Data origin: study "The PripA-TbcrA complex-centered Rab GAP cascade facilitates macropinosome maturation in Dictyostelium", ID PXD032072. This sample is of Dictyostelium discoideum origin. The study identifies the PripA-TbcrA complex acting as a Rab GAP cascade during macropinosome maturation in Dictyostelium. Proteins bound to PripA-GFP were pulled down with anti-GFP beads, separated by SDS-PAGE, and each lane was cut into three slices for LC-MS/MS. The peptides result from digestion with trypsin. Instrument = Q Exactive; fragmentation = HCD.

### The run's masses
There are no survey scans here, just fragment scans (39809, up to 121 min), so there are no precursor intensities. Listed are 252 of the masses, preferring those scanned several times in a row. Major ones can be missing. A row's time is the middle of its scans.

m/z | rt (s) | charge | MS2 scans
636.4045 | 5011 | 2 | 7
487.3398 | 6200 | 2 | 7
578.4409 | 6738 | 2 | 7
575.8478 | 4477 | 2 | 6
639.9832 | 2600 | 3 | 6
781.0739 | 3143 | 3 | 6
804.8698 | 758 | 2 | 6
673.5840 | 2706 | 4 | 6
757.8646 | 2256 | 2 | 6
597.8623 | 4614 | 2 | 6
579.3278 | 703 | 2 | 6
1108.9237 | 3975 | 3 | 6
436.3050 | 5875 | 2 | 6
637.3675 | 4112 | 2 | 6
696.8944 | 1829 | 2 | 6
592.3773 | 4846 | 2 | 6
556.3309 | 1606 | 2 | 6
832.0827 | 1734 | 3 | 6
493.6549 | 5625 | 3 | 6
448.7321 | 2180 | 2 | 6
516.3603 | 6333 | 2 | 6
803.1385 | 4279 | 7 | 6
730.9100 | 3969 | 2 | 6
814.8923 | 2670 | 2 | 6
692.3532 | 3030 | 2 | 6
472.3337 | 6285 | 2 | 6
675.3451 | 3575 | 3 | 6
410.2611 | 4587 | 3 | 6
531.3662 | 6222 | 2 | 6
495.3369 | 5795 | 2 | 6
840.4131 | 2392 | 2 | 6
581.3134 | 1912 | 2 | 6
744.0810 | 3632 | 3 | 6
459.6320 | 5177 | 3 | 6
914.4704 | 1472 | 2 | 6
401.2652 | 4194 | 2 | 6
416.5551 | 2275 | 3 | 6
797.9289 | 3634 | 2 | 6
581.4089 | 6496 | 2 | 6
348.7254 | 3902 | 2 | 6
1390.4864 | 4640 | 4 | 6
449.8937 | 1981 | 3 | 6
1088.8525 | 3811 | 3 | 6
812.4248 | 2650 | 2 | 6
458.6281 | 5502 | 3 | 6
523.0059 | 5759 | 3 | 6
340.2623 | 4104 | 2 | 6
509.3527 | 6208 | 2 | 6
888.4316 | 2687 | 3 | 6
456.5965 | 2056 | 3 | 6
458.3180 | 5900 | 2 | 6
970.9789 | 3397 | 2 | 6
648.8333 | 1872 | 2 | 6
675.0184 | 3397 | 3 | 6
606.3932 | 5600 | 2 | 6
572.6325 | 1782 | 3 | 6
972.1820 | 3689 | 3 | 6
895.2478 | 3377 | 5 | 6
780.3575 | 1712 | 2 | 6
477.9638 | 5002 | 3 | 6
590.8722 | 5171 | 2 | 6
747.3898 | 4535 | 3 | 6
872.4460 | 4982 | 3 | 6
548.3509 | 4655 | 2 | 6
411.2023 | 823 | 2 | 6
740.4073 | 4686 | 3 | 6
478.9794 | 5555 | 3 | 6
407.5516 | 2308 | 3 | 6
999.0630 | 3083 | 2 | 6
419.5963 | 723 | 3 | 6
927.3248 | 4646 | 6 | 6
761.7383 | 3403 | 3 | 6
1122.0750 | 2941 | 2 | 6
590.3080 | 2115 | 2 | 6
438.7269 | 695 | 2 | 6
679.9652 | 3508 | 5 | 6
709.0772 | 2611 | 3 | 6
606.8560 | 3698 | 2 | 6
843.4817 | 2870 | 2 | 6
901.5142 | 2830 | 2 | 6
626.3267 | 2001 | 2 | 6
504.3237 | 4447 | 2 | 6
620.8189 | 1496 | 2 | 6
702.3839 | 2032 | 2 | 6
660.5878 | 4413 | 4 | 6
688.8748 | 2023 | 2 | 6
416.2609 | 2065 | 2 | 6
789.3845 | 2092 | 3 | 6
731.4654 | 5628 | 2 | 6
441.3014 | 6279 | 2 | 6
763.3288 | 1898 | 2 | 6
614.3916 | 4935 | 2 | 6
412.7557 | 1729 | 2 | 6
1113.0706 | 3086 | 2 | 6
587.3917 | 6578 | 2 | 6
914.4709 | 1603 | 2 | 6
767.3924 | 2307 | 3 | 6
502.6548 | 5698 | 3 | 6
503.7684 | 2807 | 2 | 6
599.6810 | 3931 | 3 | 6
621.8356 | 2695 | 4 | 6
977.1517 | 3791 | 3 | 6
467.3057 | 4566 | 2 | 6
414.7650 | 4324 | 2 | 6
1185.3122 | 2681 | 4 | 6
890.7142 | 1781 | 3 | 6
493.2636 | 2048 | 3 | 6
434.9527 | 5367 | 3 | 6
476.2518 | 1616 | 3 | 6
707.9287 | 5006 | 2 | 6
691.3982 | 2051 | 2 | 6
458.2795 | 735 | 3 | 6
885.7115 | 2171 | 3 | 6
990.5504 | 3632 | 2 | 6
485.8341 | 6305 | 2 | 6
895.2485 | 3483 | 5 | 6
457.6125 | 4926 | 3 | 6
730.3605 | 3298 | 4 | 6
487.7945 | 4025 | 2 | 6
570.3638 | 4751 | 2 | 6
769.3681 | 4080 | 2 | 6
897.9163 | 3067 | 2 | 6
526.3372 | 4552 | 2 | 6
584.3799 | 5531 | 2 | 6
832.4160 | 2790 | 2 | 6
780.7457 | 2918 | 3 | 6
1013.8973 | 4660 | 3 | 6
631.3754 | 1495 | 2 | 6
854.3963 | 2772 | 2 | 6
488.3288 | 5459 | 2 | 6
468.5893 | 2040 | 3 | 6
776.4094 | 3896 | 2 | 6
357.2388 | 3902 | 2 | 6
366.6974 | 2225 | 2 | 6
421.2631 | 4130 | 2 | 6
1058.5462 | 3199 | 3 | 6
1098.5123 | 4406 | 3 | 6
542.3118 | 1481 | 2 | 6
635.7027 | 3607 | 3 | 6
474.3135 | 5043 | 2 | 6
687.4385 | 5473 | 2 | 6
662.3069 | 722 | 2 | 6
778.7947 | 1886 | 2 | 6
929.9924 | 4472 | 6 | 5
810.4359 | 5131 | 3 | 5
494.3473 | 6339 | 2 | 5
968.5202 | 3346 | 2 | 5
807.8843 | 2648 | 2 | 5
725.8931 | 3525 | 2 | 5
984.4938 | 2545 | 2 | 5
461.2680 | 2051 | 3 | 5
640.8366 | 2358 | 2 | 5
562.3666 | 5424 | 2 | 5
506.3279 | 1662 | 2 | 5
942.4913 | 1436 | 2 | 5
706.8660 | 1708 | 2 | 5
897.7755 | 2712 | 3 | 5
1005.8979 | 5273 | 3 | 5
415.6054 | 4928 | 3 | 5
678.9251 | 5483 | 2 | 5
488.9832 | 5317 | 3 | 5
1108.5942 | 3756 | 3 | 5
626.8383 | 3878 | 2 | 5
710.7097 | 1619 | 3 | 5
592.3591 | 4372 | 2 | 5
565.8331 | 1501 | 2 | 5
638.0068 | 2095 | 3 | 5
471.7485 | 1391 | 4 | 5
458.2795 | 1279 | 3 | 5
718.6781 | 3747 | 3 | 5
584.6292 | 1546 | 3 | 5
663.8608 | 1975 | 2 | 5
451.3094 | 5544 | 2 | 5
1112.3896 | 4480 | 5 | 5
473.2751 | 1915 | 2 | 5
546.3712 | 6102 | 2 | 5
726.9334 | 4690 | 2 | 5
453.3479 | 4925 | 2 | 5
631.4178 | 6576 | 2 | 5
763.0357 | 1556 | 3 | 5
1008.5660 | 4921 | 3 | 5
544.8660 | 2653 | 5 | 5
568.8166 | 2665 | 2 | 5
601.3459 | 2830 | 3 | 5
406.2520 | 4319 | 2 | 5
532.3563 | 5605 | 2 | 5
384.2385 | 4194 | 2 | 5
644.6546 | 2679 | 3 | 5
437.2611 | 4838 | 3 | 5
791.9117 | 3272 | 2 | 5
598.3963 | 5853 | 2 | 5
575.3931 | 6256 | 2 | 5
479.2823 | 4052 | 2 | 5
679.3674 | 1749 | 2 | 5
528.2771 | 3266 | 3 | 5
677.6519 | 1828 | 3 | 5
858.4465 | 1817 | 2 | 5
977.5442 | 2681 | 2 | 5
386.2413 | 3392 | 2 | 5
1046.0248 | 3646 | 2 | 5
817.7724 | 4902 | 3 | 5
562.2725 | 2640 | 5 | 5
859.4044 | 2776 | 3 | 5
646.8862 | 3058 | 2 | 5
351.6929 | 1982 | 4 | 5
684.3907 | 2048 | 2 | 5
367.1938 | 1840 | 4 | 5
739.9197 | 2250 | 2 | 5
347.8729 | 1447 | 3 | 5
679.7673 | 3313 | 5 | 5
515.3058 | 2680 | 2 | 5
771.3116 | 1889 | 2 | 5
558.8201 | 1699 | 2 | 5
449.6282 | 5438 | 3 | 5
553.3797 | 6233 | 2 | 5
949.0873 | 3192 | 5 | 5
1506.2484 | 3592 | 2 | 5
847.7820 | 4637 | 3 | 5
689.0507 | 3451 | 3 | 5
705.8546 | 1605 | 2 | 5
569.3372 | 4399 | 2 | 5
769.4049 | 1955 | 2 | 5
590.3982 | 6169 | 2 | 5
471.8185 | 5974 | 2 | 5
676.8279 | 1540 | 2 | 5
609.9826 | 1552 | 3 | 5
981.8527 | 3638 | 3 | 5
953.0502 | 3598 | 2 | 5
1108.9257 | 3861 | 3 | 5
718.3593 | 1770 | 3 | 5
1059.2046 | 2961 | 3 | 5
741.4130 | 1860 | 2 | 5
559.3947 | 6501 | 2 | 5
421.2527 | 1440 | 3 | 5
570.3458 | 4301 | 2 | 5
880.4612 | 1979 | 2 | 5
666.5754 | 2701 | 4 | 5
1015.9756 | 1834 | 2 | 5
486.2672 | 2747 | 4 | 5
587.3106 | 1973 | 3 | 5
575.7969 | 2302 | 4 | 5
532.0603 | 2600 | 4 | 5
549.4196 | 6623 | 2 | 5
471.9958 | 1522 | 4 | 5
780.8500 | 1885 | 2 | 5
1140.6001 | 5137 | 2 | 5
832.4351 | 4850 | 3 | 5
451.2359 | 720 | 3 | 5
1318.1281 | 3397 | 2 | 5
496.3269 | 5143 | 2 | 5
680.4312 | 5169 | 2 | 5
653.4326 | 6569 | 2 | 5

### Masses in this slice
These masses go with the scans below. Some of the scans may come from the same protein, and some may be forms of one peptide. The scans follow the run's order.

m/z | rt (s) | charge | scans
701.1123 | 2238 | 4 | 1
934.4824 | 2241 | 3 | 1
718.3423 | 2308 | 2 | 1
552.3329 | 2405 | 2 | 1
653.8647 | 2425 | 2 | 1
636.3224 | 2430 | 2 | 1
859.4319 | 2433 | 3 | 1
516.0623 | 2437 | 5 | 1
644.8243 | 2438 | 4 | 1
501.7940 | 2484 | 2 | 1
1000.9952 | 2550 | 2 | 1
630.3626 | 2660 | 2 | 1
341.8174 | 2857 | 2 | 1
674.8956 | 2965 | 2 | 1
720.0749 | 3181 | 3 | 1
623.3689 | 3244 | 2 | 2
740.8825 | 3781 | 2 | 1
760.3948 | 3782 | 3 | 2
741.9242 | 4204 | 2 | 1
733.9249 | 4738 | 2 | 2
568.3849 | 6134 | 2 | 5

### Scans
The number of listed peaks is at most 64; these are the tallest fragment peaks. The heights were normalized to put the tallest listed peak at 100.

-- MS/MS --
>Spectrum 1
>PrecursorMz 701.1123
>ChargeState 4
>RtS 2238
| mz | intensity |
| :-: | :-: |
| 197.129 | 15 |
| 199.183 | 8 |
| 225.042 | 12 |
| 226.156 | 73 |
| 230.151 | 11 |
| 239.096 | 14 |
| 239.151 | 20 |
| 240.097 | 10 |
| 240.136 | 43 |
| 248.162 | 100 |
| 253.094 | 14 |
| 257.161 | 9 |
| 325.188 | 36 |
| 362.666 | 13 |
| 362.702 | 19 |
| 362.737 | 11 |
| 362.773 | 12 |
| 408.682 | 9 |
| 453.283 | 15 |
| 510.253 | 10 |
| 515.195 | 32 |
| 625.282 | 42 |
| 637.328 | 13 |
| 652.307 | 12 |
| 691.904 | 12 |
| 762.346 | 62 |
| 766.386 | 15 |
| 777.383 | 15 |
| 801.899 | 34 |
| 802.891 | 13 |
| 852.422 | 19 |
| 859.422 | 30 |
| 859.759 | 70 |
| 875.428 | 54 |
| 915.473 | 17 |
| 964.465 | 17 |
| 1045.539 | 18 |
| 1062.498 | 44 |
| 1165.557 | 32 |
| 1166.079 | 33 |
Leading candidate: PKPVQKPVSHDGIDEEAVLHDFDTK (confidence 90%)
Matched peaks:
int(PV): 197.129
b2: 226.156
y2-H2O: 230.151
y2: 248.162
int(HD): 253.094
int(QK): 257.161
int(PVQ): 325.188
int(KPVQ): 453.283
y4: 510.253
y5: 625.282
y11++: 652.307
y6: 762.346
y23+++: 859.422
y23+++ iso1: 859.759
y7: 875.428
y9: 1045.539
y19++: 1062.498

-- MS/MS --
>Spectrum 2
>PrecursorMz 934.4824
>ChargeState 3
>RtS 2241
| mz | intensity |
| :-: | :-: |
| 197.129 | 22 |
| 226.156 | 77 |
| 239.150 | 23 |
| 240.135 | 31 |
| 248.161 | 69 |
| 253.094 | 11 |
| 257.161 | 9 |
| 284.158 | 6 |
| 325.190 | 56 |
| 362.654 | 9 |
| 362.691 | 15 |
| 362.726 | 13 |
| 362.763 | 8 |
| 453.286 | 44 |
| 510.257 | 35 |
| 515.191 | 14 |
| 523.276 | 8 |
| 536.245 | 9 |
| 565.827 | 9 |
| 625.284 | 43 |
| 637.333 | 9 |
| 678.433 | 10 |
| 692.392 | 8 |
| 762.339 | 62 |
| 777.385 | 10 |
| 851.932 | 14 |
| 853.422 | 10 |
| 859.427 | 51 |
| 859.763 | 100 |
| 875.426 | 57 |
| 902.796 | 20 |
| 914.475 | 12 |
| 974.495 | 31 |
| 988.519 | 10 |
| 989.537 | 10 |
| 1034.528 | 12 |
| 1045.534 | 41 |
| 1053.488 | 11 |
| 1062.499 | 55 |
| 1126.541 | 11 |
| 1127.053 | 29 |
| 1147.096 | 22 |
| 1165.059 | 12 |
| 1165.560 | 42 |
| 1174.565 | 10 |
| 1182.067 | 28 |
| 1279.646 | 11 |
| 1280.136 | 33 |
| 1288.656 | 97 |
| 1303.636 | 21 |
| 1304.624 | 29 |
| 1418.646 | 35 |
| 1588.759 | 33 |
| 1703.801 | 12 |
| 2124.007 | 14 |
The same neutral mass as scan 1, in a different charge state and at about the same time. The peaks in common include scan 1's y2, y4, y5, y6, y7, y9, y19++ and y23+++.
Leading candidate: PKPVQKPVSHDGIDEEAVLHDFDTK (confidence 99%)
Matched peaks:
int(PV): 197.129
b2: 226.156
y2: 248.161
int(HD): 253.094
int(QK): 257.161
int(PVQ): 325.190
int(KPVQ): 453.286
y4: 510.257
int(HDFD): 515.191
y9++: 523.276
int(PVSHD): 536.245
y5: 625.284
b6: 678.433
b13++: 692.392
y6: 762.339
y23+++: 859.427
y23+++ iso1: 859.763
y7: 875.426
b17++: 914.475
y8: 974.495
y9: 1045.534
y19-H2O++: 1053.488
y19++: 1062.499
y20++: 1126.541
y10: 1174.565
y21-NH3++: 1182.067
y23-H2O++: 1279.646
y23-NH3++: 1280.136
y23++: 1288.656
y11: 1303.636
y12: 1418.646
y14: 1588.759
y15: 1703.801
y19: 2124.007

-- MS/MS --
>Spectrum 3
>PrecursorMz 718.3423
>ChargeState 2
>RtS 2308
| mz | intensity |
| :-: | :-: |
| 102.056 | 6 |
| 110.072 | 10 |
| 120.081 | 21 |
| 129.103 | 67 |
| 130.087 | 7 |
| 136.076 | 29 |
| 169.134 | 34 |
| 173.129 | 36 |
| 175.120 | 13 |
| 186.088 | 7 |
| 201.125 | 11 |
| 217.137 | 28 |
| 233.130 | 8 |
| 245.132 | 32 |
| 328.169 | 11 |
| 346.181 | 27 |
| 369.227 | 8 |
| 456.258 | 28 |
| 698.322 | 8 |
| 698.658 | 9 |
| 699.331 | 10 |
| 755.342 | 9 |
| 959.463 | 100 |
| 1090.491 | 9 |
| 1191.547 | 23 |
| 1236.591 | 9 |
Leading candidate: IMTMPYNESPPR (confidence 99%)
Matched peaks:
immonium E: 102.056
immonium Y: 136.076
y1: 175.120
a2: 217.137
b2: 245.132
b3-H2O: 328.169
b3: 346.181
y3: 369.227
y4: 456.258
y8: 959.463
y9: 1090.491
y10: 1191.547

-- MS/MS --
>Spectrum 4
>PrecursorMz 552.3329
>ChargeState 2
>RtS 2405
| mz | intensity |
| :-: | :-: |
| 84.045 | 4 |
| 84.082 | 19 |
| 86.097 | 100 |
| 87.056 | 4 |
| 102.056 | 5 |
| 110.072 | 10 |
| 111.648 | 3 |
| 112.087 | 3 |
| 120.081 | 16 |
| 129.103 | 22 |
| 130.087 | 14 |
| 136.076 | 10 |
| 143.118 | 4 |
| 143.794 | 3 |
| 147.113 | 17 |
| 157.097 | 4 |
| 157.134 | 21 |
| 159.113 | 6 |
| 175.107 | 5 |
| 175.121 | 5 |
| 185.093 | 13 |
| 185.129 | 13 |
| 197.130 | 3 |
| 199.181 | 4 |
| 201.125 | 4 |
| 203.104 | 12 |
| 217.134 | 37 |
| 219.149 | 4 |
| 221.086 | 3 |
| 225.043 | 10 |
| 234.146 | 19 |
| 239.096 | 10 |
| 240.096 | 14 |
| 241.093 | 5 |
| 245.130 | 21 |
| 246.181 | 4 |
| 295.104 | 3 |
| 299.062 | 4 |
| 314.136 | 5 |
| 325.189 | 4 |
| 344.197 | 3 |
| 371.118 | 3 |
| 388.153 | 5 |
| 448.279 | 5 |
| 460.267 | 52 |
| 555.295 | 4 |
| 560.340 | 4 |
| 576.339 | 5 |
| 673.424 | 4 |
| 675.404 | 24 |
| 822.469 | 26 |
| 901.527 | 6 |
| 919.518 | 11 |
Leading candidate: IAPFVQTISK (confidence 99%)
Matched peaks:
immonium Q-NH3: 84.045
immonium K-NH3: 84.082
immonium L/I: 86.097
immonium F: 120.081
y1-H2O: 129.103
y1-NH3: 130.087
y1: 147.113
a2: 157.134
b2: 185.129
int(IS): 201.125
int(PF-CO): 217.134
y2: 234.146
int(PF): 245.130
int(PFV): 344.197
y4: 448.279
y8++: 460.267
y5: 576.339
y6: 675.404
y7: 822.469
y8-H2O: 901.527
y8: 919.518

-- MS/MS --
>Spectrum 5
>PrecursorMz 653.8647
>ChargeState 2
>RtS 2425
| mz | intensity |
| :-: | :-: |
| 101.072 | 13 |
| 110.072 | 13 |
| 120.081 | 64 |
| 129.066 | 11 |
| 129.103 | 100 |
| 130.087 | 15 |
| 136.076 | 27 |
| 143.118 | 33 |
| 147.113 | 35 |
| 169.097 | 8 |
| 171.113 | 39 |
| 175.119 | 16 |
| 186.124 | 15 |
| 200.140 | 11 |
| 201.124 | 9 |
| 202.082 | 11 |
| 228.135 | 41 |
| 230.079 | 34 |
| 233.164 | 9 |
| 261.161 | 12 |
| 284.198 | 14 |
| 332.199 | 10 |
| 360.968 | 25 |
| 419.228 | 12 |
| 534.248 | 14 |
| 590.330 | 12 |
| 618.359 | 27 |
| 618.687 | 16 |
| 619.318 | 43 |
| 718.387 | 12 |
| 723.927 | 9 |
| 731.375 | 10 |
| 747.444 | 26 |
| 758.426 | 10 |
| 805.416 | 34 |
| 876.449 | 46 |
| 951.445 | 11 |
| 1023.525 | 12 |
Leading candidate: AVLFASVGTTGQR (confidence 99%)
Matched peaks:
immonium Q: 101.072
immonium F: 120.081
a2: 143.118
b2: 171.113
y1: 175.119
b3: 284.198
int(LFA): 332.199
int(LFAS): 419.228
y6: 619.318
y7: 718.387
y8: 805.416
y9: 876.449
y10: 1023.525

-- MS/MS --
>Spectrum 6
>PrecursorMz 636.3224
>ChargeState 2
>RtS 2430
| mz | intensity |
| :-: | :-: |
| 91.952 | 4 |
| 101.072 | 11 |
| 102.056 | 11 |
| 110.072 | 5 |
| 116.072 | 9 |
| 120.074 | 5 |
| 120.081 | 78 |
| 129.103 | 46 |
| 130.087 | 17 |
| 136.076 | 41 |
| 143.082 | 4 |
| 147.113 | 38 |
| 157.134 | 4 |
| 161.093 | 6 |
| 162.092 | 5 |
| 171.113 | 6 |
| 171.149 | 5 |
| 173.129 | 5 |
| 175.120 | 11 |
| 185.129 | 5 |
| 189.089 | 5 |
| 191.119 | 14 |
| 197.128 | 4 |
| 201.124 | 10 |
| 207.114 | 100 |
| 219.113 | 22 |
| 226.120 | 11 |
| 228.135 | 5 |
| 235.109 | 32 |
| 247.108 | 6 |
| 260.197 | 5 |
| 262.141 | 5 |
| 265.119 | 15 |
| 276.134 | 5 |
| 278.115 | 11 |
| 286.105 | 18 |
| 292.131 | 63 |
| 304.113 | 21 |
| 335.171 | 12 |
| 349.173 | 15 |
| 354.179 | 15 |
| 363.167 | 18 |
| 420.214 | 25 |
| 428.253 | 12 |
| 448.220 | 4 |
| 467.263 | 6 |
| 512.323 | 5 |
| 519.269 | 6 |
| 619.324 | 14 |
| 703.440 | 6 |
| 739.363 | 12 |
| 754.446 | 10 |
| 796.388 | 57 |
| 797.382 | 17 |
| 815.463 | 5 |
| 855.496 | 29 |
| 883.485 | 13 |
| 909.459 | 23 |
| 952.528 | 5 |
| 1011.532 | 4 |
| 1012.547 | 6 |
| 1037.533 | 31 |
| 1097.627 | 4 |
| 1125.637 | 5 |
Leading candidate: SFGAIGGYVASDK (confidence 99%)
Matched peaks:
immonium F: 120.081
y1-H2O: 129.103
y1-NH3: 130.087
immonium Y: 136.076
y1: 147.113
int(AI-CO): 157.134
int(IG): 171.113
int(AI): 185.129
a2: 207.114
int(IGG): 228.135
b2: 235.109
y2: 262.141
int(FGA): 276.134
int(GGY): 278.115
b3: 292.131
a4: 335.171
y3: 349.173
b4: 363.167
y4: 420.214
y7: 739.363
y8: 796.388
y11: 1037.533

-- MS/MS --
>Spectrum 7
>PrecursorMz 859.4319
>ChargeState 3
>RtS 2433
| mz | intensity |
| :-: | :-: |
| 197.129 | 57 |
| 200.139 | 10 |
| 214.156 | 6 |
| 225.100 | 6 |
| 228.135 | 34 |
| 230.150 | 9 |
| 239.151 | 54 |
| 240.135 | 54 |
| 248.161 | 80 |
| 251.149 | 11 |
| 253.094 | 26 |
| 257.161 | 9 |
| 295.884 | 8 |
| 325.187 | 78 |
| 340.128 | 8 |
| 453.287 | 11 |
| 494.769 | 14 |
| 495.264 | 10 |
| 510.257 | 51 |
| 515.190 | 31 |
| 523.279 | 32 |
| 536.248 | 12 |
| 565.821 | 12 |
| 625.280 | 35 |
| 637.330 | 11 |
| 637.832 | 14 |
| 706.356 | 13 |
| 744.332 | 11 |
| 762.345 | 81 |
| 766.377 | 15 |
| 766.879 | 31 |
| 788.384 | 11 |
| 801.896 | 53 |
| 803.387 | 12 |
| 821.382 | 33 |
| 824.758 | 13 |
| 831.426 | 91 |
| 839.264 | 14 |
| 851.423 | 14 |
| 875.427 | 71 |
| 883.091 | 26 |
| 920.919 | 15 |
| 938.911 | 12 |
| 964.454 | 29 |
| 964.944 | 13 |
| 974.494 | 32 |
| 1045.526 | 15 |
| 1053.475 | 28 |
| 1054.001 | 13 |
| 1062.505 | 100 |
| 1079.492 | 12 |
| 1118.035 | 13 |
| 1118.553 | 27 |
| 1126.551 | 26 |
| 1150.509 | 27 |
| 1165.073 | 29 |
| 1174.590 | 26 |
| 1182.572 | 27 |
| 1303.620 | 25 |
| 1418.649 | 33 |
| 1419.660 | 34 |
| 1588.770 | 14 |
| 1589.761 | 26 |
Against scan 1, this peptide measures about 225.15 Da lighter. Shared peaks include that scan's y2, y4, y5, y6, y7 and y19++.
Leading candidate: PVQKPVSHDGIDEEAVLHDFDTK (confidence 99%)
Matched peaks:
b2: 197.129
int(VQ-CO): 200.139
int(SH): 225.100
int(VQ): 228.135
y2-H2O: 230.150
y2: 248.161
int(LH): 251.149
int(HD): 253.094
int(QK): 257.161
b3: 325.187
int(SHD): 340.128
b4: 453.287
b9++: 494.769
y4: 510.257
int(HDFD): 515.190
b10++: 523.279
int(PVSHD): 536.248
y5: 625.280
b12++: 637.330
b12++ iso1: 637.832
y6-H2O: 744.332
y6: 762.345
b14++: 766.377
b15++: 801.896
b16++: 851.423
y7: 875.427
y16++: 920.919
y17++: 964.454
y8: 974.494
b10: 1045.526
y19-NH3++: 1054.001
y19++: 1062.505
y20-NH3++: 1118.035
y20++: 1126.551
b21++: 1165.073
y10: 1174.590
y11: 1303.620
y12: 1418.649
y12 iso1: 1419.660
y14: 1588.770
y14 iso1: 1589.761

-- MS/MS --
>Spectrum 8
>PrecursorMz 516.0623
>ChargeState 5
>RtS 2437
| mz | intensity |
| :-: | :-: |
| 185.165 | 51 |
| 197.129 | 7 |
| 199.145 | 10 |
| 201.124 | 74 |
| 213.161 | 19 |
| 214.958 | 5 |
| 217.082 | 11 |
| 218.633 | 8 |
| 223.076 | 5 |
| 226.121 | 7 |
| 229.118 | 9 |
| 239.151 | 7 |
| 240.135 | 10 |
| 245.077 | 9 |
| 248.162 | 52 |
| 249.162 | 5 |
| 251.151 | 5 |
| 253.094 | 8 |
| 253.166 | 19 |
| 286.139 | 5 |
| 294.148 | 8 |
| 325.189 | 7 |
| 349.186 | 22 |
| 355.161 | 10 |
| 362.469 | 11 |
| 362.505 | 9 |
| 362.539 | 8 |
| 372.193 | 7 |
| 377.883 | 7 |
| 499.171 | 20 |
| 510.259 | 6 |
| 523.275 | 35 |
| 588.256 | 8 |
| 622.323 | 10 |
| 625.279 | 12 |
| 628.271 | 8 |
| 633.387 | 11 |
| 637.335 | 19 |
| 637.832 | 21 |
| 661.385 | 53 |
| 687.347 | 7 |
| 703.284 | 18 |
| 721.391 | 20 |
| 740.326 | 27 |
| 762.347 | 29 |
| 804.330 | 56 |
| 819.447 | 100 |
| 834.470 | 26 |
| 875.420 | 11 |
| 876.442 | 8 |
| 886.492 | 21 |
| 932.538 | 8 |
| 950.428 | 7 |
The same neutral mass as scan 7, at another charge and at about the same time. Shared peaks include that scan's b3, b10++, b12++, y2, y4, y5, y6 and y7.
Leading candidate: PVQKPVSHDGIDEEAVLHDFDTK (confidence 90%)
Matched peaks:
b2: 197.129
b4-NH3++: 218.633
y2: 248.162
int(DGI): 286.139
b3: 325.189
b10+++: 349.186
y4: 510.259
b10++: 523.275
y5: 625.279
b12++: 637.335
b12++ iso1: 637.832
y6: 762.347
y7: 875.420

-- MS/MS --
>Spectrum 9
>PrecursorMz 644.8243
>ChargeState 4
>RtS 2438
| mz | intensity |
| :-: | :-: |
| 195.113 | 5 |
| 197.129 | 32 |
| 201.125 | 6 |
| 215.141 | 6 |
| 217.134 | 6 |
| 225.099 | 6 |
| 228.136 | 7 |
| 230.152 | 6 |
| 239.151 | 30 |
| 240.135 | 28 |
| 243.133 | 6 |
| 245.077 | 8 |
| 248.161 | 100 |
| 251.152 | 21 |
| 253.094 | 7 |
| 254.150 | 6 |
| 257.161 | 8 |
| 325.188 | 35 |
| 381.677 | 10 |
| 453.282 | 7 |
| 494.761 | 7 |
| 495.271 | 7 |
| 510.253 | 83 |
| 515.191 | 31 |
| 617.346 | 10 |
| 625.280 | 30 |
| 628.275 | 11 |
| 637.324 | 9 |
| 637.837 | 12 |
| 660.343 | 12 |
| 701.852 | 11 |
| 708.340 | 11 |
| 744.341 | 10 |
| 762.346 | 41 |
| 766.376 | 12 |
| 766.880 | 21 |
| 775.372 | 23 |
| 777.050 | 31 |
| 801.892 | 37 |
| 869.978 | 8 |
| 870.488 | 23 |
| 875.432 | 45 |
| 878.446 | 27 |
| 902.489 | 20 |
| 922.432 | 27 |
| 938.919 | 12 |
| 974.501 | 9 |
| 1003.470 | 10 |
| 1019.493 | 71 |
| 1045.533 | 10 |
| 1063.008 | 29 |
The same neutral mass as scan 7, at another charge and at about the same time. Shared peaks include scan 7's b14++, b15++, y2, y4, y5, y6, y7 and y8.
Leading candidate: PVQKPVSHDGIDEEAVLHDFDTK (confidence 99%)
Matched peaks:
b2: 197.129
int(SH): 225.099
int(VQ): 228.136
y2-H2O: 230.152
int(DE): 245.077
y2: 248.161
int(LH): 251.152
int(HD): 253.094
int(QK): 257.161
b3: 325.188
y6++: 381.677
b4: 453.282
b9++: 494.761
y4: 510.253
int(HDFD): 515.191
y5: 625.280
b12++: 637.324
b13++: 701.852
y6-H2O: 744.341
y6: 762.346
b14++: 766.376
b14++ iso1: 766.880
b21+++: 777.050
b15++: 801.892
y7: 875.432
y8: 974.501
b10: 1045.533

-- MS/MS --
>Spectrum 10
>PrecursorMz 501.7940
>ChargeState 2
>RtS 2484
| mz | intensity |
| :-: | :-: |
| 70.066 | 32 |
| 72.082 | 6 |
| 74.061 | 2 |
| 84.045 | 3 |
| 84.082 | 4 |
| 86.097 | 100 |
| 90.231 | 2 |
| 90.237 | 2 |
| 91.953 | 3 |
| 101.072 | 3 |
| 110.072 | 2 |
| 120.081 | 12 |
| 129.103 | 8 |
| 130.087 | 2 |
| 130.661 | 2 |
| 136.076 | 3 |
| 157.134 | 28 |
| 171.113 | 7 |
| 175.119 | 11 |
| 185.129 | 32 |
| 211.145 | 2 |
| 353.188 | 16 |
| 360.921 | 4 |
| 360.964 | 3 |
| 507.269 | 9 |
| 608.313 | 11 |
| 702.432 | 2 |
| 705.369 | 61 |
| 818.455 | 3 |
Leading candidate: ALIPTGFQR (confidence 99%)
Matched peaks:
immonium P: 70.066
immonium T: 74.061
immonium Q-NH3: 84.045
immonium L/I: 86.097
immonium Q: 101.072
immonium F: 120.081
a2: 157.134
y1: 175.119
b2: 185.129
int(IP): 211.145
y6++: 353.188
y4: 507.269
y5: 608.313
y6: 705.369
y7: 818.455

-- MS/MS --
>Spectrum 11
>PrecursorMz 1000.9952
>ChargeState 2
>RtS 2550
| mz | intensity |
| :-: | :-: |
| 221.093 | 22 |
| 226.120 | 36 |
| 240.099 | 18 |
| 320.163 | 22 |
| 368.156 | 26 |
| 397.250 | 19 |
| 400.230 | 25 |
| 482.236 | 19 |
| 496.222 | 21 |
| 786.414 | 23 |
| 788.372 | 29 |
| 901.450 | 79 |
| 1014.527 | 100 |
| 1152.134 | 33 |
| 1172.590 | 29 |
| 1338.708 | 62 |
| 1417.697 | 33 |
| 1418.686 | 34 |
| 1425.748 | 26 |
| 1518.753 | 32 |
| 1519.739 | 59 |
Leading candidate: YGVYTGSTSAEVGLSEPQR (confidence 90%)
Matched peaks:
b2: 221.093
b3: 320.163
y3: 400.230
y7: 786.414
y9: 1014.527
y11: 1172.590
y14: 1417.697
y15: 1518.753

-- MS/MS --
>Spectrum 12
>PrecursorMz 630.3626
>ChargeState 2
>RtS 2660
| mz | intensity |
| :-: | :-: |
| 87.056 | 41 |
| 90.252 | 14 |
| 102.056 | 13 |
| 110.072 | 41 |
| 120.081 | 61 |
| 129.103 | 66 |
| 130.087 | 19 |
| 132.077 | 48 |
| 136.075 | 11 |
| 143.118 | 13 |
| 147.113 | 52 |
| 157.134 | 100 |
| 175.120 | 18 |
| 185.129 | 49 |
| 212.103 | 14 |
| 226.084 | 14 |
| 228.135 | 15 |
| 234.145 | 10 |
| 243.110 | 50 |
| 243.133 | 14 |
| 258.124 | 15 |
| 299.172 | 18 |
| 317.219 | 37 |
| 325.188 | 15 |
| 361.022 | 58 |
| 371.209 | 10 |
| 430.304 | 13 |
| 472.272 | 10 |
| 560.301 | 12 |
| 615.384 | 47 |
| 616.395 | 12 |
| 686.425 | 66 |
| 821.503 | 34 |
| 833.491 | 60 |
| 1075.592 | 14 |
Leading candidate: AINQFAGQIGLK (confidence 99%)
Matched peaks:
immonium N: 87.056
immonium F: 120.081
y1-H2O: 129.103
y1-NH3: 130.087
y1: 147.113
a2: 157.134
b2: 185.129
int(IN): 228.135
int(NQ): 243.110
b3: 299.172
y3: 317.219
y4: 430.304
y6: 615.384
y7: 686.425
y8: 833.491
y10: 1075.592

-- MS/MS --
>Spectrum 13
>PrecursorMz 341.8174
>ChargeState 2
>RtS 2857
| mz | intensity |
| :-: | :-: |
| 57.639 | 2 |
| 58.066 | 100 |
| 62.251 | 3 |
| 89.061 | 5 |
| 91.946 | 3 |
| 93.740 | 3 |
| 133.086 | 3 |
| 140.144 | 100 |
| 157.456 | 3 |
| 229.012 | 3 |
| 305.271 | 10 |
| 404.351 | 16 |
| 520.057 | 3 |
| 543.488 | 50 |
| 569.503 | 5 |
Leading candidate: unidentified

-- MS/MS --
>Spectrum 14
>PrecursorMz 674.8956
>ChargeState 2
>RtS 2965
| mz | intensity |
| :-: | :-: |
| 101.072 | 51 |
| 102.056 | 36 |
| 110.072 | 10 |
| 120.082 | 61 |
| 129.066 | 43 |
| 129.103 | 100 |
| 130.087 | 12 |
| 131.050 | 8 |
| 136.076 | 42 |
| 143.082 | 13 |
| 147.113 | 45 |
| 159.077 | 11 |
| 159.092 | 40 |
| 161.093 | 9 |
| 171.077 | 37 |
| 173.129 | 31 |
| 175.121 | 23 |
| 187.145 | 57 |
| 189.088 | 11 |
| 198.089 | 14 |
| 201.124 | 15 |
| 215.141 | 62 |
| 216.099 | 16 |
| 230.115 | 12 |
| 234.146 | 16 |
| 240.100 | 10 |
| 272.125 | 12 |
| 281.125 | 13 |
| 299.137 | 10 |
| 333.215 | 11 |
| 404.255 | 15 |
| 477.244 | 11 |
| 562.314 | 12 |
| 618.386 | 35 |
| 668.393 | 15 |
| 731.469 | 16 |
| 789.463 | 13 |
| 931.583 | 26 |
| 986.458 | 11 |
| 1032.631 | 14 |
Leading candidate: GASTTSLITLAVSK (confidence 99%)
Matched peaks:
a2: 101.072
b2: 129.066
y1-H2O: 129.103
y1-NH3: 130.087
y1: 147.113
b3-H2O: 198.089
b3: 216.099
y2: 234.146
b4-H2O: 299.137
y3: 333.215
y4: 404.255
y6: 618.386
y7: 731.469
y9: 931.583
y10: 1032.631

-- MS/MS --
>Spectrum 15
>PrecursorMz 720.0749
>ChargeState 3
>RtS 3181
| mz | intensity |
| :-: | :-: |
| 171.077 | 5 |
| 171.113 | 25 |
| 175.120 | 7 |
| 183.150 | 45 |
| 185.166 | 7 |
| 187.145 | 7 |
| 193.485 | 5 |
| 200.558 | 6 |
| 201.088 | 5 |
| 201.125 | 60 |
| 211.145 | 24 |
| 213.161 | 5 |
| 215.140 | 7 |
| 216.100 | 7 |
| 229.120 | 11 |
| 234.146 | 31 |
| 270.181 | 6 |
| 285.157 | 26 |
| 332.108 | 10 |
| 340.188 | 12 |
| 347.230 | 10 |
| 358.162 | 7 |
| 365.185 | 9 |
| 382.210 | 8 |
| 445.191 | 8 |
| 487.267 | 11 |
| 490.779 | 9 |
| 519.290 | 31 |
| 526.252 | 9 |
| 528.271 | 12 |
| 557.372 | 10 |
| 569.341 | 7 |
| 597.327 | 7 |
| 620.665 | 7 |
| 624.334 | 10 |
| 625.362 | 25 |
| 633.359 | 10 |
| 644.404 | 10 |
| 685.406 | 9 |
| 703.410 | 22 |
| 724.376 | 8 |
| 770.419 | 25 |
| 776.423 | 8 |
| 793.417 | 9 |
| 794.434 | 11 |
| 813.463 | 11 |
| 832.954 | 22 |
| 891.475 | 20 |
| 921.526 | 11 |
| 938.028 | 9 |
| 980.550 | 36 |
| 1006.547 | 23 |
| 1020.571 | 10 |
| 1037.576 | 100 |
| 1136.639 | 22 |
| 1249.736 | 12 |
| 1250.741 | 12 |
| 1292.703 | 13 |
Leading candidate: IGNPLEEGVLVGPLHTQSAVK (confidence 99%)
Matched peaks:
b2: 171.113
int(PL-CO): 183.150
int(VL-CO): 185.166
int(PL): 211.145
int(VL): 213.161
int(QS): 216.100
int(GVL): 270.181
b3: 285.157
int(PLE): 340.188
b4-NH3: 365.185
b4: 382.210
y9++: 490.779
y10++: 519.290
int(PLEEG): 526.252
b6: 624.334
y12++: 625.362
y6: 633.359
y14++: 703.410
y7: 770.419
y9: 980.550
b20++: 1006.547
y10: 1037.576
y11: 1136.639
y12: 1249.736
y12 iso1: 1250.741

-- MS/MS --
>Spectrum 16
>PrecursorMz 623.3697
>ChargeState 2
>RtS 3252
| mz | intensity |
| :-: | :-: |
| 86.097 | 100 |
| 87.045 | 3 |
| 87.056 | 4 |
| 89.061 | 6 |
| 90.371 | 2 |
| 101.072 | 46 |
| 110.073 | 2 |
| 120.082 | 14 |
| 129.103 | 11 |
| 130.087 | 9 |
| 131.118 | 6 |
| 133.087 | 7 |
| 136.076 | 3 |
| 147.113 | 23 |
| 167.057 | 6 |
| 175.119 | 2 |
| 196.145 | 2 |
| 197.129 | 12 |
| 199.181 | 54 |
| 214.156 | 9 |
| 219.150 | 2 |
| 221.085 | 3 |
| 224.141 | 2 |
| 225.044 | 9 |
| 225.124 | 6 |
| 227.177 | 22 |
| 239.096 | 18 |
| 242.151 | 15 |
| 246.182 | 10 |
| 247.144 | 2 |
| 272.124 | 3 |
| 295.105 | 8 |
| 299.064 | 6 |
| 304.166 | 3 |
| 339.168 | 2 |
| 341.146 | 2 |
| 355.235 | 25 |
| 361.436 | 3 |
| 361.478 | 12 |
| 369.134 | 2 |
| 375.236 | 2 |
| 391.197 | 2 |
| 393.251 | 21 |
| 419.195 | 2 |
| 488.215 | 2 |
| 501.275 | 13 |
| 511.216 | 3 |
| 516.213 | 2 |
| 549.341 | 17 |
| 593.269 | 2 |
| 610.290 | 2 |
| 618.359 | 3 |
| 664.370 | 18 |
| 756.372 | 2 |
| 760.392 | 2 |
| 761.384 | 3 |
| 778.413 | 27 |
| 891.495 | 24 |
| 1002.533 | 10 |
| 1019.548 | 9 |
Leading candidate: IQLINFEIQK (confidence 85%)
Matched peaks:
immonium L/I: 86.097
immonium N: 87.056
immonium Q: 101.072
immonium F: 120.082
y1-H2O: 129.103
y1-NH3: 130.087
y1: 147.113
int(LI-CO): 199.181
a2: 214.156
b2-H2O: 224.141
b2-NH3: 225.124
int(LI): 227.177
b2: 242.151
b3: 355.235
y5: 664.370
y6-NH3: 761.384
y6: 778.413
y7: 891.495

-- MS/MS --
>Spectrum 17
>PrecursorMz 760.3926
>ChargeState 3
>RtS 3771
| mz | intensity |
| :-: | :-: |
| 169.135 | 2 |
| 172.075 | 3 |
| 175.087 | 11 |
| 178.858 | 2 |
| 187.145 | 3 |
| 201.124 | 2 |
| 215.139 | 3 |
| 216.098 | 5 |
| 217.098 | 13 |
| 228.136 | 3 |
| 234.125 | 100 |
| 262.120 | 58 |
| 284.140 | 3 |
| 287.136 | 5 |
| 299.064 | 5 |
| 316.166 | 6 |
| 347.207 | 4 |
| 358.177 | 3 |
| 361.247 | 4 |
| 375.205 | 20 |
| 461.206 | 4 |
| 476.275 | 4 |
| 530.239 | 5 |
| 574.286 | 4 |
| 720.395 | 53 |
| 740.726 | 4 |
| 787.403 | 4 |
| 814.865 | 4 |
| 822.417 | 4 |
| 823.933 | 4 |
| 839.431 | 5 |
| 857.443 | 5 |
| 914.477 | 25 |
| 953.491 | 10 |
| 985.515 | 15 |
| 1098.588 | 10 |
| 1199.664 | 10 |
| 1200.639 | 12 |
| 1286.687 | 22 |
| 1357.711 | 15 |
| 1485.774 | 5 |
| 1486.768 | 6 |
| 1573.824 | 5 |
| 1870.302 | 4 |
Leading candidate: NFIGGFASGAASTLAGHPFDTLK (confidence 99%)
Matched peaks:
int(TL-CO): 187.145
int(TL): 215.139
int(ASG): 216.098
int(IGG): 228.136
a2: 234.125
b2: 262.120
int(ASGA): 287.136
a3: 347.207
b3-NH3: 358.177
y3: 361.247
b3: 375.205
int(PFDT): 461.206
y4: 476.275
int(PFDTL): 574.286
y6: 720.395
y17++: 822.417
y7: 857.443
y8: 914.477
y9: 985.515
y10: 1098.588
y11: 1199.664
y12: 1286.687
y13: 1357.711
y15: 1485.774
y15 iso1: 1486.768

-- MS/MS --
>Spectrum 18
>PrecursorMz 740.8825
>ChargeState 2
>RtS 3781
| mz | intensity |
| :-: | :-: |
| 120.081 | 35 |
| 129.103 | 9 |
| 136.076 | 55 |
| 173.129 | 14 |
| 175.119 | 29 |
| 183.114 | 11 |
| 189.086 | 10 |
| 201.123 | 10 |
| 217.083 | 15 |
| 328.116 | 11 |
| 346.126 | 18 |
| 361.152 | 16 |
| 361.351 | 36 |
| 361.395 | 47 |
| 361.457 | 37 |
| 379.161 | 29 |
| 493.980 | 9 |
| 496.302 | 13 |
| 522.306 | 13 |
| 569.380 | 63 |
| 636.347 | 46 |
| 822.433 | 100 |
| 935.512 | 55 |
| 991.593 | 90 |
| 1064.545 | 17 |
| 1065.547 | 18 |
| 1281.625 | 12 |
Leading candidate: LSSEEIWNYLAR (confidence 99%)
Matched peaks:
immonium Y: 136.076
a2: 173.129
y1: 175.119
b2-H2O: 183.114
int(SE-CO): 189.086
b2: 201.123
int(SE): 217.083
int(SEE-H2O): 328.116
int(SEE): 346.126
y4: 522.306
y5: 636.347
y6: 822.433
y7: 935.512
y8: 1064.545
y8 iso1: 1065.547

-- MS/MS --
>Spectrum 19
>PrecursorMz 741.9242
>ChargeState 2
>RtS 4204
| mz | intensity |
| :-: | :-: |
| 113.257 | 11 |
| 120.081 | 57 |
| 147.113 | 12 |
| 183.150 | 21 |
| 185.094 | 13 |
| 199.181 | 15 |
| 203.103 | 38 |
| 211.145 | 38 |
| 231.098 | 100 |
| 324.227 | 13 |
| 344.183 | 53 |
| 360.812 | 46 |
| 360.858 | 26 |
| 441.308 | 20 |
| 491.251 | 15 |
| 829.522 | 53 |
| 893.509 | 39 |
Leading candidate: TELFVPILYIM(+15.99)K (confidence 90%)
Matched peaks:
immonium F: 120.081
y1: 147.113
int(PI-CO): 183.150
a2: 203.103
int(PI): 211.145
b2: 231.098
int(PIL): 324.227
b3: 344.183
b4: 491.251
y7-CH4SO: 829.522
y7: 893.509

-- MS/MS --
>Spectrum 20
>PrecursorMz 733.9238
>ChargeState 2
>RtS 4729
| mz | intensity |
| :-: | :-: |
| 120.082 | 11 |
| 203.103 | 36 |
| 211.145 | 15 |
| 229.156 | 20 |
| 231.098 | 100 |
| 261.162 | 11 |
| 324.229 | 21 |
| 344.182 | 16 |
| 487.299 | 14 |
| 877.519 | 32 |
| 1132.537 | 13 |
Compared with scan 19, the neutral mass is about 16.00 Da lighter. The peaks in common include that scan's b2 and b3. Moved by the same mass: scan 19's y7 to 877.519.
Leading candidate: TELFVPILYIMK (confidence 90%)
Matched peaks:
immonium F: 120.082
a2: 203.103
int(PI): 211.145
b2: 231.098
int(LF): 261.162
int(PIL): 324.229
b3: 344.182
y7: 877.519

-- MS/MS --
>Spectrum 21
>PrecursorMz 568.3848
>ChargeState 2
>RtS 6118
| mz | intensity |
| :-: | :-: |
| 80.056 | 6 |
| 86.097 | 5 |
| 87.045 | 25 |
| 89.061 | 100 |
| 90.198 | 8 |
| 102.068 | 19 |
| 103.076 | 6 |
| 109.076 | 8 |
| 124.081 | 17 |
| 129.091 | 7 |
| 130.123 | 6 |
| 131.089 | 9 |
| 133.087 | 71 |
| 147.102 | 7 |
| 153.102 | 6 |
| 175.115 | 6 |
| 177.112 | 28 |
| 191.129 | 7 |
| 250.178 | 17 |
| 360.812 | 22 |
Leading candidate: no reliable match

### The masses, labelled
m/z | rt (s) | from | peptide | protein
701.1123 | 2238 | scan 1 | PKPVQKPVSHDGIDEEAVLHDFDTK | ddj1
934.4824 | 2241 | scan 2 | PKPVQKPVSHDGIDEEAVLHDFDTK | ddj1
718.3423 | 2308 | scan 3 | IMTMPYNESPPR | mcfL
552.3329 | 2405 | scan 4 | IAPFVQTISK | glyS
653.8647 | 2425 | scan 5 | AVLFASVGTTGQR | DDB_G0276821
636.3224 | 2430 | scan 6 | SFGAIGGYVASDK | sptB
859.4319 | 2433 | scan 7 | PVQKPVSHDGIDEEAVLHDFDTK | ddj1
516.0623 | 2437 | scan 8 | PVQKPVSHDGIDEEAVLHDFDTK | ddj1
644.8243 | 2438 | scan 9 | PVQKPVSHDGIDEEAVLHDFDTK | ddj1
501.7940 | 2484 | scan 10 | ALIPTGFQR | mcfL
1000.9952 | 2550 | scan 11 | YGVYTGSTSAEVGLSEPQR | sptB
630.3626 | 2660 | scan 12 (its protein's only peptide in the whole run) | AINQFAGQIGLK | Uncharacterized protein (Q54X39) (rests on one peptide)
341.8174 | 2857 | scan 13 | unknown | -
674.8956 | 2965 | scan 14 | GASTTSLITLAVSK | DDB_G0276821
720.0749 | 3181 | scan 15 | IGNPLEEGVLVGPLHTQSAVK | DDB_G0276821
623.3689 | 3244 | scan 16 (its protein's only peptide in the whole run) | IQLINFEIQK | Uncharacterized protein (Q553Q9) (rests on one peptide)
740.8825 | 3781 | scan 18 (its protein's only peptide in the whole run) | LSSEEIWNYLAR | psmB4-1 (rests on one peptide)
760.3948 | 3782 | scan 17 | NFIGGFASGAASTLAGHPFDTLK | mcfL
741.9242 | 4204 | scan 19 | TELFVPILYIM(+15.99)K | DDB_G0276821
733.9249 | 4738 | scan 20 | TELFVPILYIMK | DDB_G0276821
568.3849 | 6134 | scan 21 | likely a PEG-type polymer or detergent, one of a series 44.026 Da apart in neutral mass | -

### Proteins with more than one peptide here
- Scans 1, 2, 7, 8 and 9: 2 peptides of Heat shock protein (ddj1, Q54VQ1). These scans cover residues 357-381 of its 411 residues.
- Scans 3, 10 and 17: 3 peptides of Mitochondrial substrate carrier family protein L (mcfL, Q54W11). These scans cover residues 13-35, 161-169 and 223-234 of its 285 residues.
- Scans 5, 14, 15, 19 and 20: 4 peptides of Putative aldehyde dehydrogenase family 7 member A1 homolog (DDB_G0276821, P83401). These scans cover residues 188-201, 287-299, 329-349 and 396-407 of its 509 residues.
- Scans 6 and 11: 2 peptides of Serine palmitoyltransferase 2 (sptB, Q54EX5). These scans cover residues 141-159 and 322-334 of its 490 residues.